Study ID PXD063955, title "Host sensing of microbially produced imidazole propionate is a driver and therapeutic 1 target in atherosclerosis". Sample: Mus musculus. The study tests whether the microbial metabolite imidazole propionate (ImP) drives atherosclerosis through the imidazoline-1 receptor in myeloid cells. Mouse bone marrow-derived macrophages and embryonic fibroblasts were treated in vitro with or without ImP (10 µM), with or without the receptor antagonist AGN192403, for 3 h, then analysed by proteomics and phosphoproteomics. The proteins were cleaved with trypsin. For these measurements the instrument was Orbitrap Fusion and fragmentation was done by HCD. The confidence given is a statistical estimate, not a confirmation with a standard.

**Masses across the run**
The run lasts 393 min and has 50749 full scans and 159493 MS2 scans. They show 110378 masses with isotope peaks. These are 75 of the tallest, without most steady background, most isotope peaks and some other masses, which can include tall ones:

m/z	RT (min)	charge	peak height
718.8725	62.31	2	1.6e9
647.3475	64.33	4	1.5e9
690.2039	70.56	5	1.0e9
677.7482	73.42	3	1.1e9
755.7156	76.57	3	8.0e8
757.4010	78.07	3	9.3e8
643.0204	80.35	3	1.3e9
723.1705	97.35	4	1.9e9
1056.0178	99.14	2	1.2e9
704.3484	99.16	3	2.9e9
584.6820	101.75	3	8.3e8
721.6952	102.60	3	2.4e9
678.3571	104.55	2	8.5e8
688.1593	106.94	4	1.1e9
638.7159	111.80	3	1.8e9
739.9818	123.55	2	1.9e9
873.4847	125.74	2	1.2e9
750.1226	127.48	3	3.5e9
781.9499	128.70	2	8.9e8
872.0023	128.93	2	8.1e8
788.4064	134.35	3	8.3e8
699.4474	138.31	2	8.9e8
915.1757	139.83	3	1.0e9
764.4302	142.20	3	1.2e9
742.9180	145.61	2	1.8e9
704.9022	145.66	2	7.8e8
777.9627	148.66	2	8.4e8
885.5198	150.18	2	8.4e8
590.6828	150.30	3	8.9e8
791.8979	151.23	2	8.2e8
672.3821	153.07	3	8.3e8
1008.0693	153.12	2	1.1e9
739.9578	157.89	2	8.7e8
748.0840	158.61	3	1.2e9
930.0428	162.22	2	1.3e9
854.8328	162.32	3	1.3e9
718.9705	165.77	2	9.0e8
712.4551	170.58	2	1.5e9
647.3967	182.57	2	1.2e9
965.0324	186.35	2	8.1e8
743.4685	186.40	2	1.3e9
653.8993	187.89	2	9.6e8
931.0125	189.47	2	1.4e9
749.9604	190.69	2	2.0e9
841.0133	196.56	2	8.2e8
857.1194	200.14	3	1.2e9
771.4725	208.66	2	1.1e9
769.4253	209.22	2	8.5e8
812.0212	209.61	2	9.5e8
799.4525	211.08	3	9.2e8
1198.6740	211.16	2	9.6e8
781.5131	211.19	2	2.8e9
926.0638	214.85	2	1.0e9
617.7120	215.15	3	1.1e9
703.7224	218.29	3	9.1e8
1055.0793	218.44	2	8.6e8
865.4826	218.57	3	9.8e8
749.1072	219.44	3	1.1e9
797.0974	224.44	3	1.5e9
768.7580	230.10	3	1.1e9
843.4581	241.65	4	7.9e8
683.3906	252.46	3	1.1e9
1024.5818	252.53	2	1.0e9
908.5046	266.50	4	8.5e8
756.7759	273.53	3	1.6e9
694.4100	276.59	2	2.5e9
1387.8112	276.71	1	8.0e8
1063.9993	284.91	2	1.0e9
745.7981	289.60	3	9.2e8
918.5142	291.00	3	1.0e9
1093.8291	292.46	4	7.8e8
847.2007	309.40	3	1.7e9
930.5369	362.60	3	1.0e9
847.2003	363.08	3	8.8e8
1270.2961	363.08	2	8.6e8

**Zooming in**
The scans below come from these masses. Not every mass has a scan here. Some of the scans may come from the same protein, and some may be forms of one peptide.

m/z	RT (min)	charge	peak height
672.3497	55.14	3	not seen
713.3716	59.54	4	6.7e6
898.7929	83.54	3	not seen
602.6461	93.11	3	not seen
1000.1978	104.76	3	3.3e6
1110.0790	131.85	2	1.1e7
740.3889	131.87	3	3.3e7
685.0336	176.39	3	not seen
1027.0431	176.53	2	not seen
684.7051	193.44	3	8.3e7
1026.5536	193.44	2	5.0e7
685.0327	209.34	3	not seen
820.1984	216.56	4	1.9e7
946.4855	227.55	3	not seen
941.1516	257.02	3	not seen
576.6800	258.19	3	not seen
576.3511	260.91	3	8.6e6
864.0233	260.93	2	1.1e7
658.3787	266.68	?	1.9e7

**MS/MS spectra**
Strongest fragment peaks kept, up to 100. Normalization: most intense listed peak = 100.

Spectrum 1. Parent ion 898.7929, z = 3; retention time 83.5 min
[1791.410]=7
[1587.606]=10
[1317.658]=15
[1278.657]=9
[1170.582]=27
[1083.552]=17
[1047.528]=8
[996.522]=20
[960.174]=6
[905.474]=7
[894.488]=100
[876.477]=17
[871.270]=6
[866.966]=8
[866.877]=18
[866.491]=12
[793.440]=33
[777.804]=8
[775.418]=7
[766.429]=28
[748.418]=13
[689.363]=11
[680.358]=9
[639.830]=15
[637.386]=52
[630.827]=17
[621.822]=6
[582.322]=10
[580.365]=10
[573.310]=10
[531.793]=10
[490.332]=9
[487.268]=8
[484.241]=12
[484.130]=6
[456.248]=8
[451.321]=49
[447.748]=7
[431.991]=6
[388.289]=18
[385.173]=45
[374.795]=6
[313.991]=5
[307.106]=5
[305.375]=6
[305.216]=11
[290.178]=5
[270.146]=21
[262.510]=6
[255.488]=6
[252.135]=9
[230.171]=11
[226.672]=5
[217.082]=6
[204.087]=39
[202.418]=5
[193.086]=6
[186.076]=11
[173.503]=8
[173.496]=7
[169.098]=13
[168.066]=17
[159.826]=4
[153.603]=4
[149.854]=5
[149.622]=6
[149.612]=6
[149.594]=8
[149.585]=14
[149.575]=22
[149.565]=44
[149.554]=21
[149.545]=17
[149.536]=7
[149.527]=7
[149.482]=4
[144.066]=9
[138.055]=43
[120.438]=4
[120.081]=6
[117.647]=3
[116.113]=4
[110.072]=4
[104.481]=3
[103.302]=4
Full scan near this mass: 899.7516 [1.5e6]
Top candidate: K(+304.21)GSSETPATDVFSSTEEGEK(+304.21)
Reliability: 80%
Next best: (+304.21)-KGSSETPATDVFSSTEEGEK(+304.21) (15%)
Too few site-determining ions to place the modification firmly.
From: 26S proteasome non-ATPase regulatory subunit 12 (Psmd12, Q9D8W5)
Matched peaks (first sequence): 451.321 (y1) | 580.365 (y2) | 637.386 (y3) | 766.429 (y4) | 996.522 (y6) | 1083.552 (y7) | 1170.582 (y8) | 1317.658 (y9) | 490.332 (b2) | 793.440 (b5) | 894.488 (b6) | 447.748 (b6^2) | 531.793 (b8^2) | 582.322 (b9^2) | 1278.657 (b10) | 639.830 (b10^2) | 689.363 (b11^2) | 748.418 (y4-H2O) | 876.477 (b6-H2O) | 487.268 (b7-H2O^2) | 573.310 (b9-H2O^2) | 630.827 (b10-H2O^2) | 680.358 (b11-H2O^2) | 866.491 (a6) | 169.098 (PA internal) | 217.082 (SE internal) | 252.135 (TPA-H2O internal) | 270.146 (TPA internal) | 385.173 (PATD internal) | 484.241 (PATDV internal) | 120.081 (imm(F)) | 305.216 (whole tag)

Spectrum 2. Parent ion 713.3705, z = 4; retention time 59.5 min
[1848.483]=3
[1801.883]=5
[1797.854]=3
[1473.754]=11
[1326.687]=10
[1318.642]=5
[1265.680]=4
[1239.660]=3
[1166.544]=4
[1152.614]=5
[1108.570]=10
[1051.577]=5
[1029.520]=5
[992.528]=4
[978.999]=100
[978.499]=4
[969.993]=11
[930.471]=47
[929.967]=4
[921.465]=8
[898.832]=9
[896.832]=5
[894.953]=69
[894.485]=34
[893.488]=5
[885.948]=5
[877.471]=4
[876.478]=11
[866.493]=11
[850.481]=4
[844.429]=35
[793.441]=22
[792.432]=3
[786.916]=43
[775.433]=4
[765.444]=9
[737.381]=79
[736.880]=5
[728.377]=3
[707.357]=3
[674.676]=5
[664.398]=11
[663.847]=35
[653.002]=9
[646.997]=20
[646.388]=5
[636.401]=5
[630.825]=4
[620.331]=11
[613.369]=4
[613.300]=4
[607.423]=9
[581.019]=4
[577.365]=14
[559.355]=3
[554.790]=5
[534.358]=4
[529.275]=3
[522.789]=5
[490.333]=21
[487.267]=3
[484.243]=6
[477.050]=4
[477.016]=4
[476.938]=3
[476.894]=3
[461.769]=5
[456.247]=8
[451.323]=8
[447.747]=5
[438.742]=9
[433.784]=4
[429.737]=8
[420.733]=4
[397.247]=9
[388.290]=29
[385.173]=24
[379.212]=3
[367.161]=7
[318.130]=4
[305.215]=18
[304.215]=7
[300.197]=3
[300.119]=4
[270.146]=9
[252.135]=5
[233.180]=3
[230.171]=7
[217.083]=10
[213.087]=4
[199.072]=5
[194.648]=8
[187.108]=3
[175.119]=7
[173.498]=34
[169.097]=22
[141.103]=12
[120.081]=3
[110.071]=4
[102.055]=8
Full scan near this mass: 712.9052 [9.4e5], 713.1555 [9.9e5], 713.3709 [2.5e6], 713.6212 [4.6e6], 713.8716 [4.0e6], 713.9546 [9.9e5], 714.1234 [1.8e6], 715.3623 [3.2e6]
Top candidate: K(+304.21)GSSETPATDVFSSTEEGEK(+304.21)R
Reliability: 99%
From: 26S proteasome non-ATPase regulatory subunit 12 (Psmd12, Q9D8W5)
Matched peaks: 175.119 (y1) | 607.423 (y2) | 304.215 (y2^2) | 397.247 (y4^2) | 461.769 (y5^2) | 1051.577 (y6) | 1152.614 (y7) | 1239.660 (y8) | 620.331 (y8^2) | 1326.687 (y9) | 663.847 (y9^2) | 1473.754 (y10) | 737.381 (y10^2) | 786.916 (y11^2) | 844.429 (y12^2) | 894.953 (y13^2) | 930.471 (y14^2) | 978.999 (y15^2) | 653.002 (y15^3) | 1029.520 (y16^2) | 490.333 (b2) | 577.365 (b3) | 664.398 (b4) | 793.441 (b5) | 894.485 (b6) | 447.747 (b6^2) | 728.377 (y10-H2O^2) | 885.948 (y13-H2O^2) | 921.465 (y14-H2O^2) | 969.993 (y15-H2O^2) | 559.355 (b3-H2O) | 646.388 (b4-H2O) | 775.433 (b5-H2O) | 876.478 (b6-H2O) | 438.742 (b6-H2O^2) | 487.267 (b7-H2O^2) | 522.789 (b8-H2O^2) | 630.825 (b10-H2O^2) | 636.401 (a4) | 765.444 (a5) | 866.493 (a6) | 141.103 (PA-CO internal) | 169.097 (PA internal) | 199.072 (SE-H2O internal) | 217.083 (SE internal) | 252.135 (TPA-H2O internal) | 270.146 (TPA internal) | 300.119 (SET-H2O internal) | 318.130 (SET internal) | 385.173 (PATD internal) | 484.243 (PATDV internal) | 102.055 (imm(E)) | 120.081 (imm(F)) | 305.215 (whole tag)

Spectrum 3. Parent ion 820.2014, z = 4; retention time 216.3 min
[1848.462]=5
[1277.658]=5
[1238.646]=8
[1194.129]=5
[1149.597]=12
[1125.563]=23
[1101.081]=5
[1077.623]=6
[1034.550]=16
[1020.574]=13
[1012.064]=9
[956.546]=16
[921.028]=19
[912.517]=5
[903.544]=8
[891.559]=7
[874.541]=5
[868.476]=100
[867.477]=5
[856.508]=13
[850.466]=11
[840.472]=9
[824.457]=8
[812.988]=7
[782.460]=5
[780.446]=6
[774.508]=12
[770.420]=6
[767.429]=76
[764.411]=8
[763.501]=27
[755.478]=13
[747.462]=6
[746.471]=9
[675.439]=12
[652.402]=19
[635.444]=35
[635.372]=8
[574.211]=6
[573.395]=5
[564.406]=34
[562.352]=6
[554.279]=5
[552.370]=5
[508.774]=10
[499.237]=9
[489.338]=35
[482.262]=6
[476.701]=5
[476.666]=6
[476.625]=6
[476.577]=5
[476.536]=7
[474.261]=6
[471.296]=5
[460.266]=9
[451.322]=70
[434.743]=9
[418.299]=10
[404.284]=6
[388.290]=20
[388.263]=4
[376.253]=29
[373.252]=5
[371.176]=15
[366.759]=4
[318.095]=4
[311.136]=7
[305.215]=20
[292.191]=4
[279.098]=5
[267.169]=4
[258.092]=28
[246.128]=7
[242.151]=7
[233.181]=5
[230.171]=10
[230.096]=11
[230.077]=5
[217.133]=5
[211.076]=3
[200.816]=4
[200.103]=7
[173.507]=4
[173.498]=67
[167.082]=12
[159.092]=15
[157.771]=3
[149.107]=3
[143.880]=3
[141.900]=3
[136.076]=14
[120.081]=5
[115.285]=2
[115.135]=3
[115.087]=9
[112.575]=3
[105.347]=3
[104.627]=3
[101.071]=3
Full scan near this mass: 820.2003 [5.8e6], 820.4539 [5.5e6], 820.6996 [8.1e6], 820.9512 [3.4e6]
Top candidate: (+304.21)-AIYDTPC(+57.02)IQAESDK(+304.21)WQQALK(+304.21)
Reliability: 99%
From: 26S proteasome non-ATPase regulatory subunit 12 (Psmd12, Q9D8W5)
Matched peaks: 451.322 (y1) | 564.406 (y2) | 635.444 (y3) | 763.501 (y4) | 891.559 (y5) | 755.478 (y7^2) | 812.988 (y8^2) | 856.508 (y9^2) | 921.028 (y10^2) | 956.546 (y11^2) | 1020.574 (y12^2) | 376.253 (b1) | 489.338 (b2) | 652.402 (b3) | 767.429 (b4) | 868.476 (b5) | 1125.563 (b7) | 1238.646 (b8) | 1101.081 (b14^2) | 1194.129 (b15^2) | 746.471 (y4-NH3) | 874.541 (y5-NH3) | 912.517 (y10-NH3^2) | 1012.064 (y12-NH3^2) | 850.466 (b5-H2O) | 200.103 (QA internal) | 230.096 (PC(+57.02)-CO internal) | 242.151 (IQ internal) | 258.092 (PC(+57.02) internal) | 279.098 (YD internal) | 371.176 (PC(+57.02)I internal) | 499.237 (PC(+57.02)IQ internal) | 635.372 (SDK(+304.21) internal) | 764.411 (ESDK(+304.21) internal) | 101.071 (imm(Q)) | 136.076 (imm(Y)) | 159.092 (imm(W)) | 305.215 (whole tag)

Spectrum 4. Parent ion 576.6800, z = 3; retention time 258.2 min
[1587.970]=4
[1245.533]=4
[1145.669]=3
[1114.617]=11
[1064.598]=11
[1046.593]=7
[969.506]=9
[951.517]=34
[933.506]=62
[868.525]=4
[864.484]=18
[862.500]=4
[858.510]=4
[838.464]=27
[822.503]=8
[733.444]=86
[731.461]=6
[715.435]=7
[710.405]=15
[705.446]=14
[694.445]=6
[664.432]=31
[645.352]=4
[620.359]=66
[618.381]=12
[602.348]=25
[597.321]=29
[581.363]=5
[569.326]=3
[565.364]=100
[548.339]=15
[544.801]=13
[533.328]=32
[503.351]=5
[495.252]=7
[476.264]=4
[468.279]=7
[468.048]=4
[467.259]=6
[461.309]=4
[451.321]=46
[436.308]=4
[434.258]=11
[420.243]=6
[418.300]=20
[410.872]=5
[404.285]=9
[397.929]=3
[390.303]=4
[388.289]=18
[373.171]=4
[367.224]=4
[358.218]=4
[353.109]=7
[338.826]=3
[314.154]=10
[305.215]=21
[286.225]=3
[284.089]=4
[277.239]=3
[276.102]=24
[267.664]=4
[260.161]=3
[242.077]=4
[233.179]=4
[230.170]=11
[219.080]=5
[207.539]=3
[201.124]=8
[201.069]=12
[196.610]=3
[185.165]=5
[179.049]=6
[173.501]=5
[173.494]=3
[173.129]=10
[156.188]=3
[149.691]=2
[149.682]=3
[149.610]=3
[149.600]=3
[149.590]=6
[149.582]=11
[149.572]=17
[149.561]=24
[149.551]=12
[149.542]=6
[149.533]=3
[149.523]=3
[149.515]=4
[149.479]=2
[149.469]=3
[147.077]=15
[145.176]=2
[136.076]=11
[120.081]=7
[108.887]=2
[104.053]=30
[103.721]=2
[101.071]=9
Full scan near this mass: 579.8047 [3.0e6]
Top candidate: (+304.21)-LN(+0.98)SLMSLVNK(+304.21)
Reliability: 99%
From: 26S proteasome non-ATPase regulatory subunit 12 (Psmd12, Q9D8W5)
Matched peaks: 451.321 (y1) | 565.364 (y2) | 664.432 (y3) | 418.300 (b1) | 533.328 (b2) | 620.359 (b3) | 733.444 (b4) | 864.484 (b5) | 951.517 (b6) | 1064.598 (b7) | 548.339 (y2-NH3) | 602.348 (b3-H2O) | 715.435 (b4-H2O) | 933.506 (b6-H2O) | 1046.593 (b7-H2O) | 1145.669 (b8-H2O) | 390.303 (a1) | 705.446 (a4) | 173.129 (SL-CO internal) | 201.069 (MS-H2O internal) | 201.124 (SL internal) | 219.080 (MS internal) | 104.053 (imm(M)) | 305.215 (whole tag)

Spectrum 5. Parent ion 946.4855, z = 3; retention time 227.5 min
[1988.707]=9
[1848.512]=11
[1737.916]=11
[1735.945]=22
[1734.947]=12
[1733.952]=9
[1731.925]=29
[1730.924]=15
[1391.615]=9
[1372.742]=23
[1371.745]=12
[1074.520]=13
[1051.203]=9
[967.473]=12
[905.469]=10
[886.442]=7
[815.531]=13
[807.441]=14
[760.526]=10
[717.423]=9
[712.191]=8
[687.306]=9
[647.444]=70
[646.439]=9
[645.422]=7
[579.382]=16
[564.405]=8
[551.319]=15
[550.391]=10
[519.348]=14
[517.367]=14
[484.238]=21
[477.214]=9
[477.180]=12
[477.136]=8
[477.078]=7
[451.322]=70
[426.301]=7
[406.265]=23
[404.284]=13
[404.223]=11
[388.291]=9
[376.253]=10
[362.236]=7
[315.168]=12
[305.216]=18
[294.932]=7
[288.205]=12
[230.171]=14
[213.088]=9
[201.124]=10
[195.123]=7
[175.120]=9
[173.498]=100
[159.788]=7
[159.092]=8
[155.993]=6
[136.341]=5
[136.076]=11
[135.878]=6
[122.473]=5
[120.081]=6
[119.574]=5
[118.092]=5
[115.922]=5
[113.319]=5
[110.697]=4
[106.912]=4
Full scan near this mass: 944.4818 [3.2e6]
Top candidate: (+304.21)-M(+15.99)VQQC(+57.02)C(+57.02)TYVEEITDLPVK(+304.21)
Reliability: 90%
From: 26S proteasome non-ATPase regulatory subunit 12 (Psmd12, Q9D8W5)
Matched peaks: 451.322 (y1) | 550.391 (y2) | 647.444 (y3) | 760.526 (y4) | 551.319 (b2) | 807.441 (b4) | 967.473 (b5) | 1391.615 (b8) | 136.076 (imm(Y)) | 305.216 (whole tag)

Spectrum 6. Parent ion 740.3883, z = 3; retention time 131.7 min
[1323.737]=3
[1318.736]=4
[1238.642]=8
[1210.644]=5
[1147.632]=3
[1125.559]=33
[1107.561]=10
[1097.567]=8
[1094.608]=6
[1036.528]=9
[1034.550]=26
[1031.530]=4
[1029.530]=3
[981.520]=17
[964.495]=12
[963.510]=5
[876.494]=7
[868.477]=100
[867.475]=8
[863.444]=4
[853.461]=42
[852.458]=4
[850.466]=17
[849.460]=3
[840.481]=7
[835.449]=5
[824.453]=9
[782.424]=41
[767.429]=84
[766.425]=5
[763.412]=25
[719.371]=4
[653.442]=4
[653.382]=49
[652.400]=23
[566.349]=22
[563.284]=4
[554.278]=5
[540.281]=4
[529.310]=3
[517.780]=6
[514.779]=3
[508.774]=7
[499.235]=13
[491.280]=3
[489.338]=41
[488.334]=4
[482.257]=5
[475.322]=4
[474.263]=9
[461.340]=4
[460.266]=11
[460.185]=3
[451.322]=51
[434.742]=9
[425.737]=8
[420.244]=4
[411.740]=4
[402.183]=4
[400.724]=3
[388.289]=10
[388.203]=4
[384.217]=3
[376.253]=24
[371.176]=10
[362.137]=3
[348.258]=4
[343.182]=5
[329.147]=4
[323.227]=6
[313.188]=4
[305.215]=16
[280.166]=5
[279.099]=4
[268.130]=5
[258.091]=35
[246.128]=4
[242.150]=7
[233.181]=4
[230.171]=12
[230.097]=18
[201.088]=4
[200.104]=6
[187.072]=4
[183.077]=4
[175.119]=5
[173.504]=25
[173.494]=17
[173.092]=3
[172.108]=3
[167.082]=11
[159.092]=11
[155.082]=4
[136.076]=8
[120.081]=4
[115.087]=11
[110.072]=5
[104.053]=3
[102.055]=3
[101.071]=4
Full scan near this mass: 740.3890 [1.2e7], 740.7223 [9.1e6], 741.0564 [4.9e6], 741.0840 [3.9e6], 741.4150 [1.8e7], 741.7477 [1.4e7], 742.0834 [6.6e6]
Compared with scan 3, the neutral mass is about 1058.63 Da lighter. The peaks in common include scan 3's b1, b2, b3, b4, b5, b7, b8 and y1.
Top candidate: (+304.21)-AIYDTPC(+57.02)IQAESDK(+304.21)
Reliability: 99%
From: 26S proteasome non-ATPase regulatory subunit 12 (Psmd12, Q9D8W5)
Matched peaks: 451.322 (y1) | 566.349 (y2) | 653.382 (y3) | 782.424 (y4) | 853.461 (y5) | 981.520 (y6) | 1094.608 (y7) | 376.253 (b1) | 489.338 (b2) | 652.400 (b3) | 767.429 (b4) | 868.477 (b5) | 1125.559 (b7) | 1238.642 (b8) | 835.449 (y5-H2O) | 963.510 (y6-H2O) | 964.495 (y6-NH3) | 482.257 (y6-H2O^2) | 850.466 (b5-H2O) | 1107.561 (b7-H2O) | 348.258 (a1) | 461.340 (a2) | 840.481 (a5) | 1097.567 (a7) | 1210.644 (a8) | 172.108 (QA-CO internal) | 173.092 (AE-CO internal) | 183.077 (AE-H2O internal) | 200.104 (QA internal) | 201.088 (AE internal) | 230.097 (PC(+57.02)-CO internal) | 242.150 (IQ internal) | 258.091 (PC(+57.02) internal) | 279.099 (YD internal) | 313.188 (IQA internal) | 329.147 (QAE internal) | 371.176 (PC(+57.02)I internal) | 402.183 (C(+57.02)IQ internal) | 499.235 (PC(+57.02)IQ internal) | 101.071 (imm(Q)) | 102.055 (imm(E)) | 136.076 (imm(Y)) | 305.215 (whole tag)

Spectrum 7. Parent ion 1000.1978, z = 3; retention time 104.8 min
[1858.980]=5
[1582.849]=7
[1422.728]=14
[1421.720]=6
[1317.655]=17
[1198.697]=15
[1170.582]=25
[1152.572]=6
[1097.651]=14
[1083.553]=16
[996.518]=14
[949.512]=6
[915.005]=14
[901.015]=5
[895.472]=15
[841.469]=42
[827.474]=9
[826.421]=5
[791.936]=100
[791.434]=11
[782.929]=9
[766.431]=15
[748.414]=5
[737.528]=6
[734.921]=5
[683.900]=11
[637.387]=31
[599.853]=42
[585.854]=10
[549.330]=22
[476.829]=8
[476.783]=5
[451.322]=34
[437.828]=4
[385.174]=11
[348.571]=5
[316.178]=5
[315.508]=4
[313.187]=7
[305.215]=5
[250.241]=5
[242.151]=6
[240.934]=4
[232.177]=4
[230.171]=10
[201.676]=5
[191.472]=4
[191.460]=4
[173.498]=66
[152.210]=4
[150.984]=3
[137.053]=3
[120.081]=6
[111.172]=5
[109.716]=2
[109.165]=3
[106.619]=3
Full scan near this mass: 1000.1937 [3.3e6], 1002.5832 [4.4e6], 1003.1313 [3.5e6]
Top candidate: (+304.21)-K(+304.21)GSSETPATDVFSSTEEGEK(+304.21)
Reliability: 99%
From: 26S proteasome non-ATPase regulatory subunit 12 (Psmd12, Q9D8W5)
Matched peaks: 451.322 (y1) | 637.387 (y3) | 766.431 (y4) | 895.472 (y5) | 996.518 (y6) | 1083.553 (y7) | 1170.582 (y8) | 1317.655 (y9) | 1097.651 (b5) | 549.330 (b5^2) | 1198.697 (b6) | 599.853 (b6^2) | 683.900 (b8^2) | 1582.849 (b10) | 791.936 (b10^2) | 841.469 (b11^2) | 915.005 (b12^2) | 748.414 (y4-H2O) | 1152.572 (y8-H2O) | 782.929 (b10-H2O^2) | 949.512 (b13-H2O^2) | 385.174 (PATD internal) | 120.081 (imm(F)) | 305.215 (whole tag)

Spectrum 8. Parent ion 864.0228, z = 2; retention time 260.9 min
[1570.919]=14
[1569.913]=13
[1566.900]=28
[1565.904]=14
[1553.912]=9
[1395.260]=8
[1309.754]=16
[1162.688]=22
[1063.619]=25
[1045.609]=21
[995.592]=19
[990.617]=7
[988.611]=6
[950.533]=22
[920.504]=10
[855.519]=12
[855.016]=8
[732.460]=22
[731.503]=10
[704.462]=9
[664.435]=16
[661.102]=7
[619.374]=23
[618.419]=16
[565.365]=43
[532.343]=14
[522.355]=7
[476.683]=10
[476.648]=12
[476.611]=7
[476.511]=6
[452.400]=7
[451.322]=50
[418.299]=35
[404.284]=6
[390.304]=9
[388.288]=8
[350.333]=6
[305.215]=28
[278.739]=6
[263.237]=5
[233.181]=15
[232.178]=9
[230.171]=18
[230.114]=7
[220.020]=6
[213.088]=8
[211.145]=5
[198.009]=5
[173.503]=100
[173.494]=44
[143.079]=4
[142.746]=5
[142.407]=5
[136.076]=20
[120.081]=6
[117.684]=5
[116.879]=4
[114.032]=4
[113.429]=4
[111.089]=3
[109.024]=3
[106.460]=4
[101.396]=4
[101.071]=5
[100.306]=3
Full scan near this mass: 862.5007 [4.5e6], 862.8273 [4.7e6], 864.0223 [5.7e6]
Against scan 4, the neutral mass is about 0.99 Da lighter. Shared peaks include scan 4's b1, y1, y2 and y3. Moved by the same mass: scan 4's b2 to 532.343, b3 to 619.374, b4 to 732.460, b6 to 950.533, b7 to 1063.619.
Top candidate: (+304.21)-LNSLMSLVNK(+304.21)
Reliability: 99%
From: 26S proteasome non-ATPase regulatory subunit 12 (Psmd12, Q9D8W5)
Matched peaks: 451.322 (y1) | 565.365 (y2) | 664.435 (y3) | 995.592 (y6) | 1309.754 (y9) | 418.299 (b1) | 532.343 (b2) | 619.374 (b3) | 732.460 (b4) | 950.533 (b6) | 1063.619 (b7) | 1162.688 (b8) | 1045.609 (b7-H2O) | 390.304 (a1) | 704.462 (a4) | 855.016 (precursor-H2O^2) | 855.519 (precursor-NH3^2) | 305.215 (whole tag)

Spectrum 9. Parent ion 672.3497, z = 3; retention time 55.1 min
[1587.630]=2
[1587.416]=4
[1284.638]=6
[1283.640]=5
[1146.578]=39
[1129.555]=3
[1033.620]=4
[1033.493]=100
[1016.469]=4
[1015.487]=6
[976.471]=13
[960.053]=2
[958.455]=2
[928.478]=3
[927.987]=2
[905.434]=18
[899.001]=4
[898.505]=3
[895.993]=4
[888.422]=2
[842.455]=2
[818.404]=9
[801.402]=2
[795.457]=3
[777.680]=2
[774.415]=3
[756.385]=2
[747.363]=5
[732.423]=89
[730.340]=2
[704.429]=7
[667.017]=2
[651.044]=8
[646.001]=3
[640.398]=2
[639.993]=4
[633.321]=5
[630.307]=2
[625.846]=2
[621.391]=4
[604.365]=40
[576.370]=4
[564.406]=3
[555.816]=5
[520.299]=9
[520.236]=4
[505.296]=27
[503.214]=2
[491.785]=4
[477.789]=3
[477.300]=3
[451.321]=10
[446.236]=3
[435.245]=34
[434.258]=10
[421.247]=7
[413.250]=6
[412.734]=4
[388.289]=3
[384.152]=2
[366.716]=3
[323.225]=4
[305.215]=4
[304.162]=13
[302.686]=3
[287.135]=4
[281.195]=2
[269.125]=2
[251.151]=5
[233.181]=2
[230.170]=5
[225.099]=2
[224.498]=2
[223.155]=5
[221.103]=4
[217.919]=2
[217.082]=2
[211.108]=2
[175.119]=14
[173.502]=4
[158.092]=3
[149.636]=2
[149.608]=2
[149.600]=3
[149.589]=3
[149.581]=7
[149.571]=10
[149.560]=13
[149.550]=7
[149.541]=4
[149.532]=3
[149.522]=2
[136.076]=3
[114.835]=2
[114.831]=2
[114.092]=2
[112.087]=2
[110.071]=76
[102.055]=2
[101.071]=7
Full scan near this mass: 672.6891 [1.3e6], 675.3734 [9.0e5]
Top candidate: (+304.21)-EAVQHLGASANLSEER
Reliability: 90%
From: COMM domain-containing protein 5 (Commd5, Q8R395)
Matched peaks: 175.119 (y1) | 304.162 (y2) | 520.236 (y4) | 633.321 (y5) | 747.363 (y6) | 818.404 (y7) | 905.434 (y8) | 976.471 (y9) | 1033.493 (y10) | 1146.578 (y11) | 1283.640 (y12) | 434.258 (b1) | 505.296 (b2) | 604.365 (b3) | 732.423 (b4) | 435.245 (b5^2) | 491.785 (b6^2) | 520.299 (b7^2) | 555.816 (b8^2) | 158.092 (y1-NH3) | 287.135 (y2-NH3) | 503.214 (y4-NH3) | 730.340 (y6-NH3) | 958.455 (y9-H2O) | 1015.487 (y10-H2O) | 1016.469 (y10-NH3) | 1129.555 (y11-NH3) | 625.846 (b10-H2O^2) | 477.300 (a2) | 576.370 (a3) | 704.429 (a4) | 217.082 (SE internal) | 223.155 (HL-CO internal) | 251.151 (HL internal) | 101.071 (imm(Q)) | 102.055 (imm(E)) | 110.071 (imm(H)) | 112.087 (imm(R-NH3)) | 305.215 (whole tag) | 1284.638 (y12 13C)

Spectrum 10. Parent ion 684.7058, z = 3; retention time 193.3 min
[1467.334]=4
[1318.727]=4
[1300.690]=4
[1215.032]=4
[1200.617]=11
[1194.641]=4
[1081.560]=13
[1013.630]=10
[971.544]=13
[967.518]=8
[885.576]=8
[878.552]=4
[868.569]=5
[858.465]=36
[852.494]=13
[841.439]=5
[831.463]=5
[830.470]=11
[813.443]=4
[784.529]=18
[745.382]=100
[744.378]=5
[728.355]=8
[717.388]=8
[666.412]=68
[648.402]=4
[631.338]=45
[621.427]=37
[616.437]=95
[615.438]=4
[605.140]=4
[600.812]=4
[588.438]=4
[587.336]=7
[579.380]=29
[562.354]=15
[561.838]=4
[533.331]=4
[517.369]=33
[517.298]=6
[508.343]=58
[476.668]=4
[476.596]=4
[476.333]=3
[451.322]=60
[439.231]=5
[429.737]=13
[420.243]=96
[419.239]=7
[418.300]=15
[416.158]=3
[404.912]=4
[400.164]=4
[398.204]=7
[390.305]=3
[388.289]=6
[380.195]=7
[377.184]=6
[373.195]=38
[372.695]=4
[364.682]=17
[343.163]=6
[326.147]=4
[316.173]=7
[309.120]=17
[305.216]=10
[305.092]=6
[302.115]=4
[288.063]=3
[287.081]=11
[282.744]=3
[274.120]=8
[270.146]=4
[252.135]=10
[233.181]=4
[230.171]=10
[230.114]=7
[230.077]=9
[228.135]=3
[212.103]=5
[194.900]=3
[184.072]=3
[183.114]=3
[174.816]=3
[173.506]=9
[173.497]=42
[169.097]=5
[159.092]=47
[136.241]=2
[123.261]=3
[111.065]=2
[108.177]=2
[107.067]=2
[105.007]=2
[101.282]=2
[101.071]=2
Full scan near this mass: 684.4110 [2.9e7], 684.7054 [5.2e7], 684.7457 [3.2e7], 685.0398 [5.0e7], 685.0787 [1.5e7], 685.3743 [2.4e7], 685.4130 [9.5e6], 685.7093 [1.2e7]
Top candidate: (+304.21)-DPNNLLNDWSQK(+304.21)
Reliability: 99%
From: 26S proteasome non-ATPase regulatory subunit 12 (Psmd12, Q9D8W5)
Matched peaks: 451.322 (y1) | 579.380 (y2) | 666.412 (y3) | 852.494 (y4) | 967.518 (y5) | 1081.560 (y6) | 1194.641 (y7) | 420.243 (b1) | 517.298 (b2) | 631.338 (b3) | 745.382 (b4) | 858.465 (b5) | 971.544 (b6) | 1200.617 (b8) | 562.354 (y2-NH3) | 648.402 (y3-H2O) | 728.355 (b4-NH3) | 841.439 (b5-NH3) | 717.388 (a4) | 830.470 (a5) | 212.103 (PN internal) | 228.135 (NL internal) | 230.077 (ND internal) | 274.120 (WS internal) | 302.115 (DW internal) | 326.147 (PNN internal) | 343.163 (LND internal) | 416.158 (NDW internal) | 439.231 (PNNL internal) | 101.071 (imm(Q)) | 159.092 (imm(W)) | 305.216 (whole tag)
Probable co-eluting peptide: (+304.21)-LVVPATQC(+57.02)GSLIGK(+304.21) (3+), giving 508.343 (y2) | 517.369 (b2) | 616.437 (b3) | 621.427 (y3) | 784.529 (b5) | 885.576 (b6) | 1013.630 (b7)

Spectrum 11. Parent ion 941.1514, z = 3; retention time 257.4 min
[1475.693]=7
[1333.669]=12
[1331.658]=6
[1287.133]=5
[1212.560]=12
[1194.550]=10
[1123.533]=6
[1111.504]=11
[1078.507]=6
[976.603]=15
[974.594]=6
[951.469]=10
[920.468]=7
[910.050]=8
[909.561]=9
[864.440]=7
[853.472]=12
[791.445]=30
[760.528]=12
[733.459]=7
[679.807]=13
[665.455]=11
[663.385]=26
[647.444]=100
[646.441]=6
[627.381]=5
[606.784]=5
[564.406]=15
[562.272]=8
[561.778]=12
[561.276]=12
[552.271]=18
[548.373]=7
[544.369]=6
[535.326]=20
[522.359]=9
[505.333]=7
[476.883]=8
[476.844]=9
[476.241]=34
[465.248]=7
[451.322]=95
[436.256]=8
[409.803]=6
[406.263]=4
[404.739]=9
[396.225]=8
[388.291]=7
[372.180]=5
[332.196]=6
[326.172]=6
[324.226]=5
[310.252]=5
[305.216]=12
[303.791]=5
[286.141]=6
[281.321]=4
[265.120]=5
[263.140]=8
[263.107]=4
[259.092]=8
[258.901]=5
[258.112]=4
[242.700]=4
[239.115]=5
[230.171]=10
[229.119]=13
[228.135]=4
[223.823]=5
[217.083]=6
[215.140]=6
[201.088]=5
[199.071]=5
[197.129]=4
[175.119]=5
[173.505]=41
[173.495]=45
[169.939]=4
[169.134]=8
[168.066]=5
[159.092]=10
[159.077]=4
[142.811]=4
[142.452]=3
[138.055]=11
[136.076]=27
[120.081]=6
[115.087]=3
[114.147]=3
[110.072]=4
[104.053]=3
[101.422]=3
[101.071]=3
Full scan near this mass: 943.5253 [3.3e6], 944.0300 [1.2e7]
Relative to scan 5, the neutral mass is about 16.00 Da lighter. Shared peaks include scan 5's y1, y3 and y4. Moved by the same mass: scan 5's b2 to 535.326, b4 to 791.445, b5 to 951.469.
Top candidate: (+304.21)-MVQQC(+57.02)C(+57.02)TYVEEITDLPVK(+304.21)
Reliability: 99%
From: 26S proteasome non-ATPase regulatory subunit 12 (Psmd12, Q9D8W5)
Matched peaks: 451.322 (y1) | 647.444 (y3) | 324.226 (y3^2) | 760.528 (y4) | 976.603 (y6) | 436.256 (b1) | 535.326 (b2) | 663.385 (b3) | 791.445 (b4) | 951.469 (b5) | 1111.504 (b6) | 1212.560 (b7) | 1194.550 (b7-H2O) | 326.172 (DLP internal) | 372.180 (EEI internal) | 101.071 (imm(Q)) | 104.053 (imm(M)) | 136.076 (imm(Y)) | 305.216 (whole tag)

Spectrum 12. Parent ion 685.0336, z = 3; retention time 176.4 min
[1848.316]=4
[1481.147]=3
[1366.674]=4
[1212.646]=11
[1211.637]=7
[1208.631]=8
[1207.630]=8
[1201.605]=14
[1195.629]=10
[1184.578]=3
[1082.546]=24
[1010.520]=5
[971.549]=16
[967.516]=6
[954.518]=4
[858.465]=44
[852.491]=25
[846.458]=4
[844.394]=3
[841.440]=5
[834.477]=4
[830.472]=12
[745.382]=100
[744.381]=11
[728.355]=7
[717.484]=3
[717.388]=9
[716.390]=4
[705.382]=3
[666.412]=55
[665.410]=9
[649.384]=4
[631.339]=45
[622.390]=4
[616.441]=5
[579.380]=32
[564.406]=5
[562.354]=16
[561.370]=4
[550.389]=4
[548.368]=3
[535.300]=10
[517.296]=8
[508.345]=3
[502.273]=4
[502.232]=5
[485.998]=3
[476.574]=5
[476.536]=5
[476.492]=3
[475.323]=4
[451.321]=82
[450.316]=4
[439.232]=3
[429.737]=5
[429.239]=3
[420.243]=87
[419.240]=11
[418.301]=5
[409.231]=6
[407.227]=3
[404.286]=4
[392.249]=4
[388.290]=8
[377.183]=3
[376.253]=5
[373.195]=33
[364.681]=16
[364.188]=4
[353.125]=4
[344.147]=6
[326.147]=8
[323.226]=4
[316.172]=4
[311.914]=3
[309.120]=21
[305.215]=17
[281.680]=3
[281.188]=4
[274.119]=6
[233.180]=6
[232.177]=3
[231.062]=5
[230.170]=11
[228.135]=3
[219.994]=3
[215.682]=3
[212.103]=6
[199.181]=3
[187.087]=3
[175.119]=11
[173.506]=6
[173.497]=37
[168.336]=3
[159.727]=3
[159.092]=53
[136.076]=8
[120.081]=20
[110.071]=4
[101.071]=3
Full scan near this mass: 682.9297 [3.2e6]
Against scan 10, the neutral mass is about 0.98 Da heavier. Shared peaks include that scan's b4, b5, b6, y1, y2, y3, y4 and y5. Shifted by that mass: that scan's b8 to 1201.605, y6 to 1082.546, y7 to 1195.629.
Top candidate: (+304.21)-DPNNLLN(+0.98)DWSQK(+304.21)
Reliability: 99%
From: 26S proteasome non-ATPase regulatory subunit 12 (Psmd12, Q9D8W5)
Matched peaks: 451.321 (y1) | 579.380 (y2) | 666.412 (y3) | 852.491 (y4) | 967.516 (y5) | 1082.546 (y6) | 1195.629 (y7) | 420.243 (b1) | 517.296 (b2) | 631.339 (b3) | 745.382 (b4) | 858.465 (b5) | 971.549 (b6) | 1201.605 (b8) | 561.370 (y2-H2O) | 562.354 (y2-NH3) | 281.680 (y2-NH3^2) | 649.384 (y3-NH3) | 834.477 (y4-H2O) | 728.355 (b4-NH3) | 841.440 (b5-NH3) | 954.518 (b6-NH3) | 1184.578 (b8-NH3) | 392.249 (a1) | 717.388 (a4) | 830.472 (a5) | 212.103 (PN internal) | 228.135 (NL internal) | 231.062 (N(+0.98)D internal) | 274.119 (WS internal) | 326.147 (PNN internal) | 344.147 (LN(+0.98)D internal) | 439.232 (PNNL internal) | 101.071 (imm(Q)) | 159.092 (imm(W)) | 305.215 (whole tag)

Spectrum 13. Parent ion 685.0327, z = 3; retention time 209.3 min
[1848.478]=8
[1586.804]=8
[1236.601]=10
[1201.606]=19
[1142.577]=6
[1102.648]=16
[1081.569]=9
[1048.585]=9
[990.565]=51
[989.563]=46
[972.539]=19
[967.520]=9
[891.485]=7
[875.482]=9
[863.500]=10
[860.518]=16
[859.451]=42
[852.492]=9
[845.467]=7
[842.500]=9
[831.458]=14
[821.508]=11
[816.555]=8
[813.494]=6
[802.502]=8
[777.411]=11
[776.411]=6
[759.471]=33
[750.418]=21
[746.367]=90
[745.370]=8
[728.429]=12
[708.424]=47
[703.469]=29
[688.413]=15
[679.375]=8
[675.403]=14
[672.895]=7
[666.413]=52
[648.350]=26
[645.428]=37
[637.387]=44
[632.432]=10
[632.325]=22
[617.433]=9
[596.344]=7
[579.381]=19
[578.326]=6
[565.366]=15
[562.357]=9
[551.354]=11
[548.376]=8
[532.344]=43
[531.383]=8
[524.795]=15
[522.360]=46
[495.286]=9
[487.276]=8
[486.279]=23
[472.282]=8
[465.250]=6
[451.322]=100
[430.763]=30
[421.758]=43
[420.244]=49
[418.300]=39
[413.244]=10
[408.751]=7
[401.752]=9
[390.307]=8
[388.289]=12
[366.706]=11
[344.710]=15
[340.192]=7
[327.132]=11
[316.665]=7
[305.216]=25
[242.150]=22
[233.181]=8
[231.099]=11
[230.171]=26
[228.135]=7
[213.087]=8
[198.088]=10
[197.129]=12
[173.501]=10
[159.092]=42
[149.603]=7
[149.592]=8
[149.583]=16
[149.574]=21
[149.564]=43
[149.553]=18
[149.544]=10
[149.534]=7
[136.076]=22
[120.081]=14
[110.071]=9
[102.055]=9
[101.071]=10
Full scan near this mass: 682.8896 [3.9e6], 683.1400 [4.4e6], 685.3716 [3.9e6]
The same precursor as scan 12, but 33 min later. A modification may sit on another residue here, which would move the fragments between the two sites. The peaks in common include that scan's b1, b8, y1, y2, y3, y4 and y5.
Top candidate: (+304.21)-DPN(+0.98)NLLNDWSQK(+304.21)
Reliability: 95%
From: 26S proteasome non-ATPase regulatory subunit 12 (Psmd12, Q9D8W5)
Matched peaks: 451.322 (y1) | 579.381 (y2) | 666.413 (y3) | 852.492 (y4) | 967.520 (y5) | 1081.569 (y6) | 420.244 (b1) | 632.325 (b3) | 746.367 (b4) | 859.451 (b5) | 972.539 (b6) | 1201.606 (b8) | 562.357 (y2-NH3) | 831.458 (a5) | 327.132 (PN(+0.98)N internal) | 101.071 (imm(Q)) | 159.092 (imm(W)) | 305.216 (whole tag)

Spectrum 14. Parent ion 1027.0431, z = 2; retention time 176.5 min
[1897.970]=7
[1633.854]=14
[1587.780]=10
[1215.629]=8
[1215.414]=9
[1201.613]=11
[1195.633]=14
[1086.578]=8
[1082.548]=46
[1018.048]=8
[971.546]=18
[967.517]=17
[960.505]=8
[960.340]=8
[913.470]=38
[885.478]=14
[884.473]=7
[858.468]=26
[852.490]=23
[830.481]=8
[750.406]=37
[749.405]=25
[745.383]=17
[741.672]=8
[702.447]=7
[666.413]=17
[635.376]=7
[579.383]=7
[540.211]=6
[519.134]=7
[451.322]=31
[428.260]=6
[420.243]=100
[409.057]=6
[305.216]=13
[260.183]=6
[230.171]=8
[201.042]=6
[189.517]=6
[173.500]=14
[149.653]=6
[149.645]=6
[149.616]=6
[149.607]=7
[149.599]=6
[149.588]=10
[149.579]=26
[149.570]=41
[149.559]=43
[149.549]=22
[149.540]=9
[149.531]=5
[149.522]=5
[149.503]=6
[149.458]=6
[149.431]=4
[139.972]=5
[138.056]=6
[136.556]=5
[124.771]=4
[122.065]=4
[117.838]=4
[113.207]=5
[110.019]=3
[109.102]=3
Same neutral mass as scan 13, at another charge, but 33 min earlier. A modification may sit on another residue here, which would move the fragments between the two sites. Recurring here: that scan's b1, b8, y1, y2, y3, y4 and y5.
Top candidate: (+304.21)-DPNNLLN(+0.98)DWSQK(+304.21)
Reliability: 99%
From: 26S proteasome non-ATPase regulatory subunit 12 (Psmd12, Q9D8W5)
Matched peaks: 451.322 (y1) | 579.383 (y2) | 666.413 (y3) | 852.490 (y4) | 967.517 (y5) | 1082.548 (y6) | 1195.633 (y7) | 1633.854 (y11) | 420.243 (b1) | 745.383 (b4) | 858.468 (b5) | 971.546 (b6) | 1086.578 (b7) | 1201.613 (b8) | 1018.048 (precursor-H2O^2) | 305.216 (whole tag)

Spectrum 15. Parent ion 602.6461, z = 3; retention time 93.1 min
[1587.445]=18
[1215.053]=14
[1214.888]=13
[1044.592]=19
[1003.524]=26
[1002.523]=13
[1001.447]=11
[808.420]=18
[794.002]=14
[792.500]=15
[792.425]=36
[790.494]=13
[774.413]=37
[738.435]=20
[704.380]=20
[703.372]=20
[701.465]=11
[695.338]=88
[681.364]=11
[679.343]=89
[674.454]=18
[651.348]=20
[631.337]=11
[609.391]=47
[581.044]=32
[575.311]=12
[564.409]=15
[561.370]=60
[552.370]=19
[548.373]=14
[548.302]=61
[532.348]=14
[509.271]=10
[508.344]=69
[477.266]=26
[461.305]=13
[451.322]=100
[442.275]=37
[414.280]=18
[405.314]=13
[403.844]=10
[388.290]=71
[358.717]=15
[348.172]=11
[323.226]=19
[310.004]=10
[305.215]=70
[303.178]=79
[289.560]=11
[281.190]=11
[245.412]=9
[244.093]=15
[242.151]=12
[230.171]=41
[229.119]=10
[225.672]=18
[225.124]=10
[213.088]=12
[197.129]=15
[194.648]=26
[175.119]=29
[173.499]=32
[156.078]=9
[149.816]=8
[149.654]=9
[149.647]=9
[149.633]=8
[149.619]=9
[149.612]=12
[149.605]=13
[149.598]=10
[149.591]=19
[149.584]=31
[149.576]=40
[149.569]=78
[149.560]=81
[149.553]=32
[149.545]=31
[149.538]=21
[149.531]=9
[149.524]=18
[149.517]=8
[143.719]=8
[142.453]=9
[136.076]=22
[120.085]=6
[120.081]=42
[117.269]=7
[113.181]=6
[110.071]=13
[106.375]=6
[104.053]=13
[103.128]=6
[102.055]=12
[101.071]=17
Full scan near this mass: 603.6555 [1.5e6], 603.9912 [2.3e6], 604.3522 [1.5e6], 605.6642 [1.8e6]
Top candidate: (+304.21)-GDAM(+15.99)IMEETGK(+304.21)
Reliability: 60%
Next best: (+304.21)-GDAMIM(+15.99)EETGK(+304.21) (40%)
Too few site-determining ions to place the modification firmly.
From: Proliferation-associated protein 2G4 (Pa2g4, P50580)
Matched peaks (first sequence): 451.322 (y1) | 508.344 (y2) | 609.391 (y3) | 738.435 (y4) | 477.266 (b2) | 548.302 (b3) | 695.338 (b4) | 808.420 (b5) | 631.337 (b4-CH4SO) | 102.055 (imm(E)) | 104.053 (imm(M)) | 305.215 (whole tag)

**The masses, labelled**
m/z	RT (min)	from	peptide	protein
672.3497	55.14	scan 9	(+304.21)-EAVQHLGASANLSEER	Commd5
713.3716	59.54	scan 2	K(+304.21)GSSETPATDVFSSTEEGEK(+304.21)R	Psmd12
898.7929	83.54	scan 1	K(+304.21)GSSETPATDVFSSTEEGEK(+304.21) (site uncertain)	Psmd12
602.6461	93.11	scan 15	(+304.21)-GDAM(+15.99)IMEETGK(+304.21) (site uncertain)	Pa2g4
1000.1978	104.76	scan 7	(+304.21)-K(+304.21)GSSETPATDVFSSTEEGEK(+304.21)	Psmd12
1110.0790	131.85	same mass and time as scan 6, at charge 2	(+304.21)-AIYDTPC(+57.02)IQAESDK(+304.21)	Psmd12
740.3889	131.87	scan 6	(+304.21)-AIYDTPC(+57.02)IQAESDK(+304.21)	Psmd12
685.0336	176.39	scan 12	(+304.21)-DPNNLLN(+0.98)DWSQK(+304.21)	Psmd12
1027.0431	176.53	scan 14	(+304.21)-DPNNLLN(+0.98)DWSQK(+304.21)	Psmd12
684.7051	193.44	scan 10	(+304.21)-DPNNLLNDWSQK(+304.21)	Psmd12
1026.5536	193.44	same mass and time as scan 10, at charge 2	(+304.21)-DPNNLLNDWSQK(+304.21)	Psmd12
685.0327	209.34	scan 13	(+304.21)-DPN(+0.98)NLLNDWSQK(+304.21)	Psmd12
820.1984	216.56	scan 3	(+304.21)-AIYDTPC(+57.02)IQAESDK(+304.21)WQQALK(+304.21)	Psmd12
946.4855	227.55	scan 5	(+304.21)-M(+15.99)VQQC(+57.02)C(+57.02)TYVEEITDLPVK(+304.21)	Psmd12
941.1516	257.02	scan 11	(+304.21)-MVQQC(+57.02)C(+57.02)TYVEEITDLPVK(+304.21)	Psmd12
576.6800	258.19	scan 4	(+304.21)-LN(+0.98)SLMSLVNK(+304.21)	Psmd12
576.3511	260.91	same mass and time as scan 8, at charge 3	(+304.21)-LNSLMSLVNK(+304.21)	Psmd12
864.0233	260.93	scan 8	(+304.21)-LNSLMSLVNK(+304.21)	Psmd12
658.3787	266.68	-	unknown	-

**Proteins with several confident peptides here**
- Scans 1, 2, 3, 4, 5, 6, 7, 8, 10, 11, 12, 13 and 14: 7 peptides of 26S proteasome non-ATPase regulatory subunit 12 (Psmd12, Q9D8W5). These scans cover residues 104-121, 249-268, 330-350 and 420-441 of its 456 residues.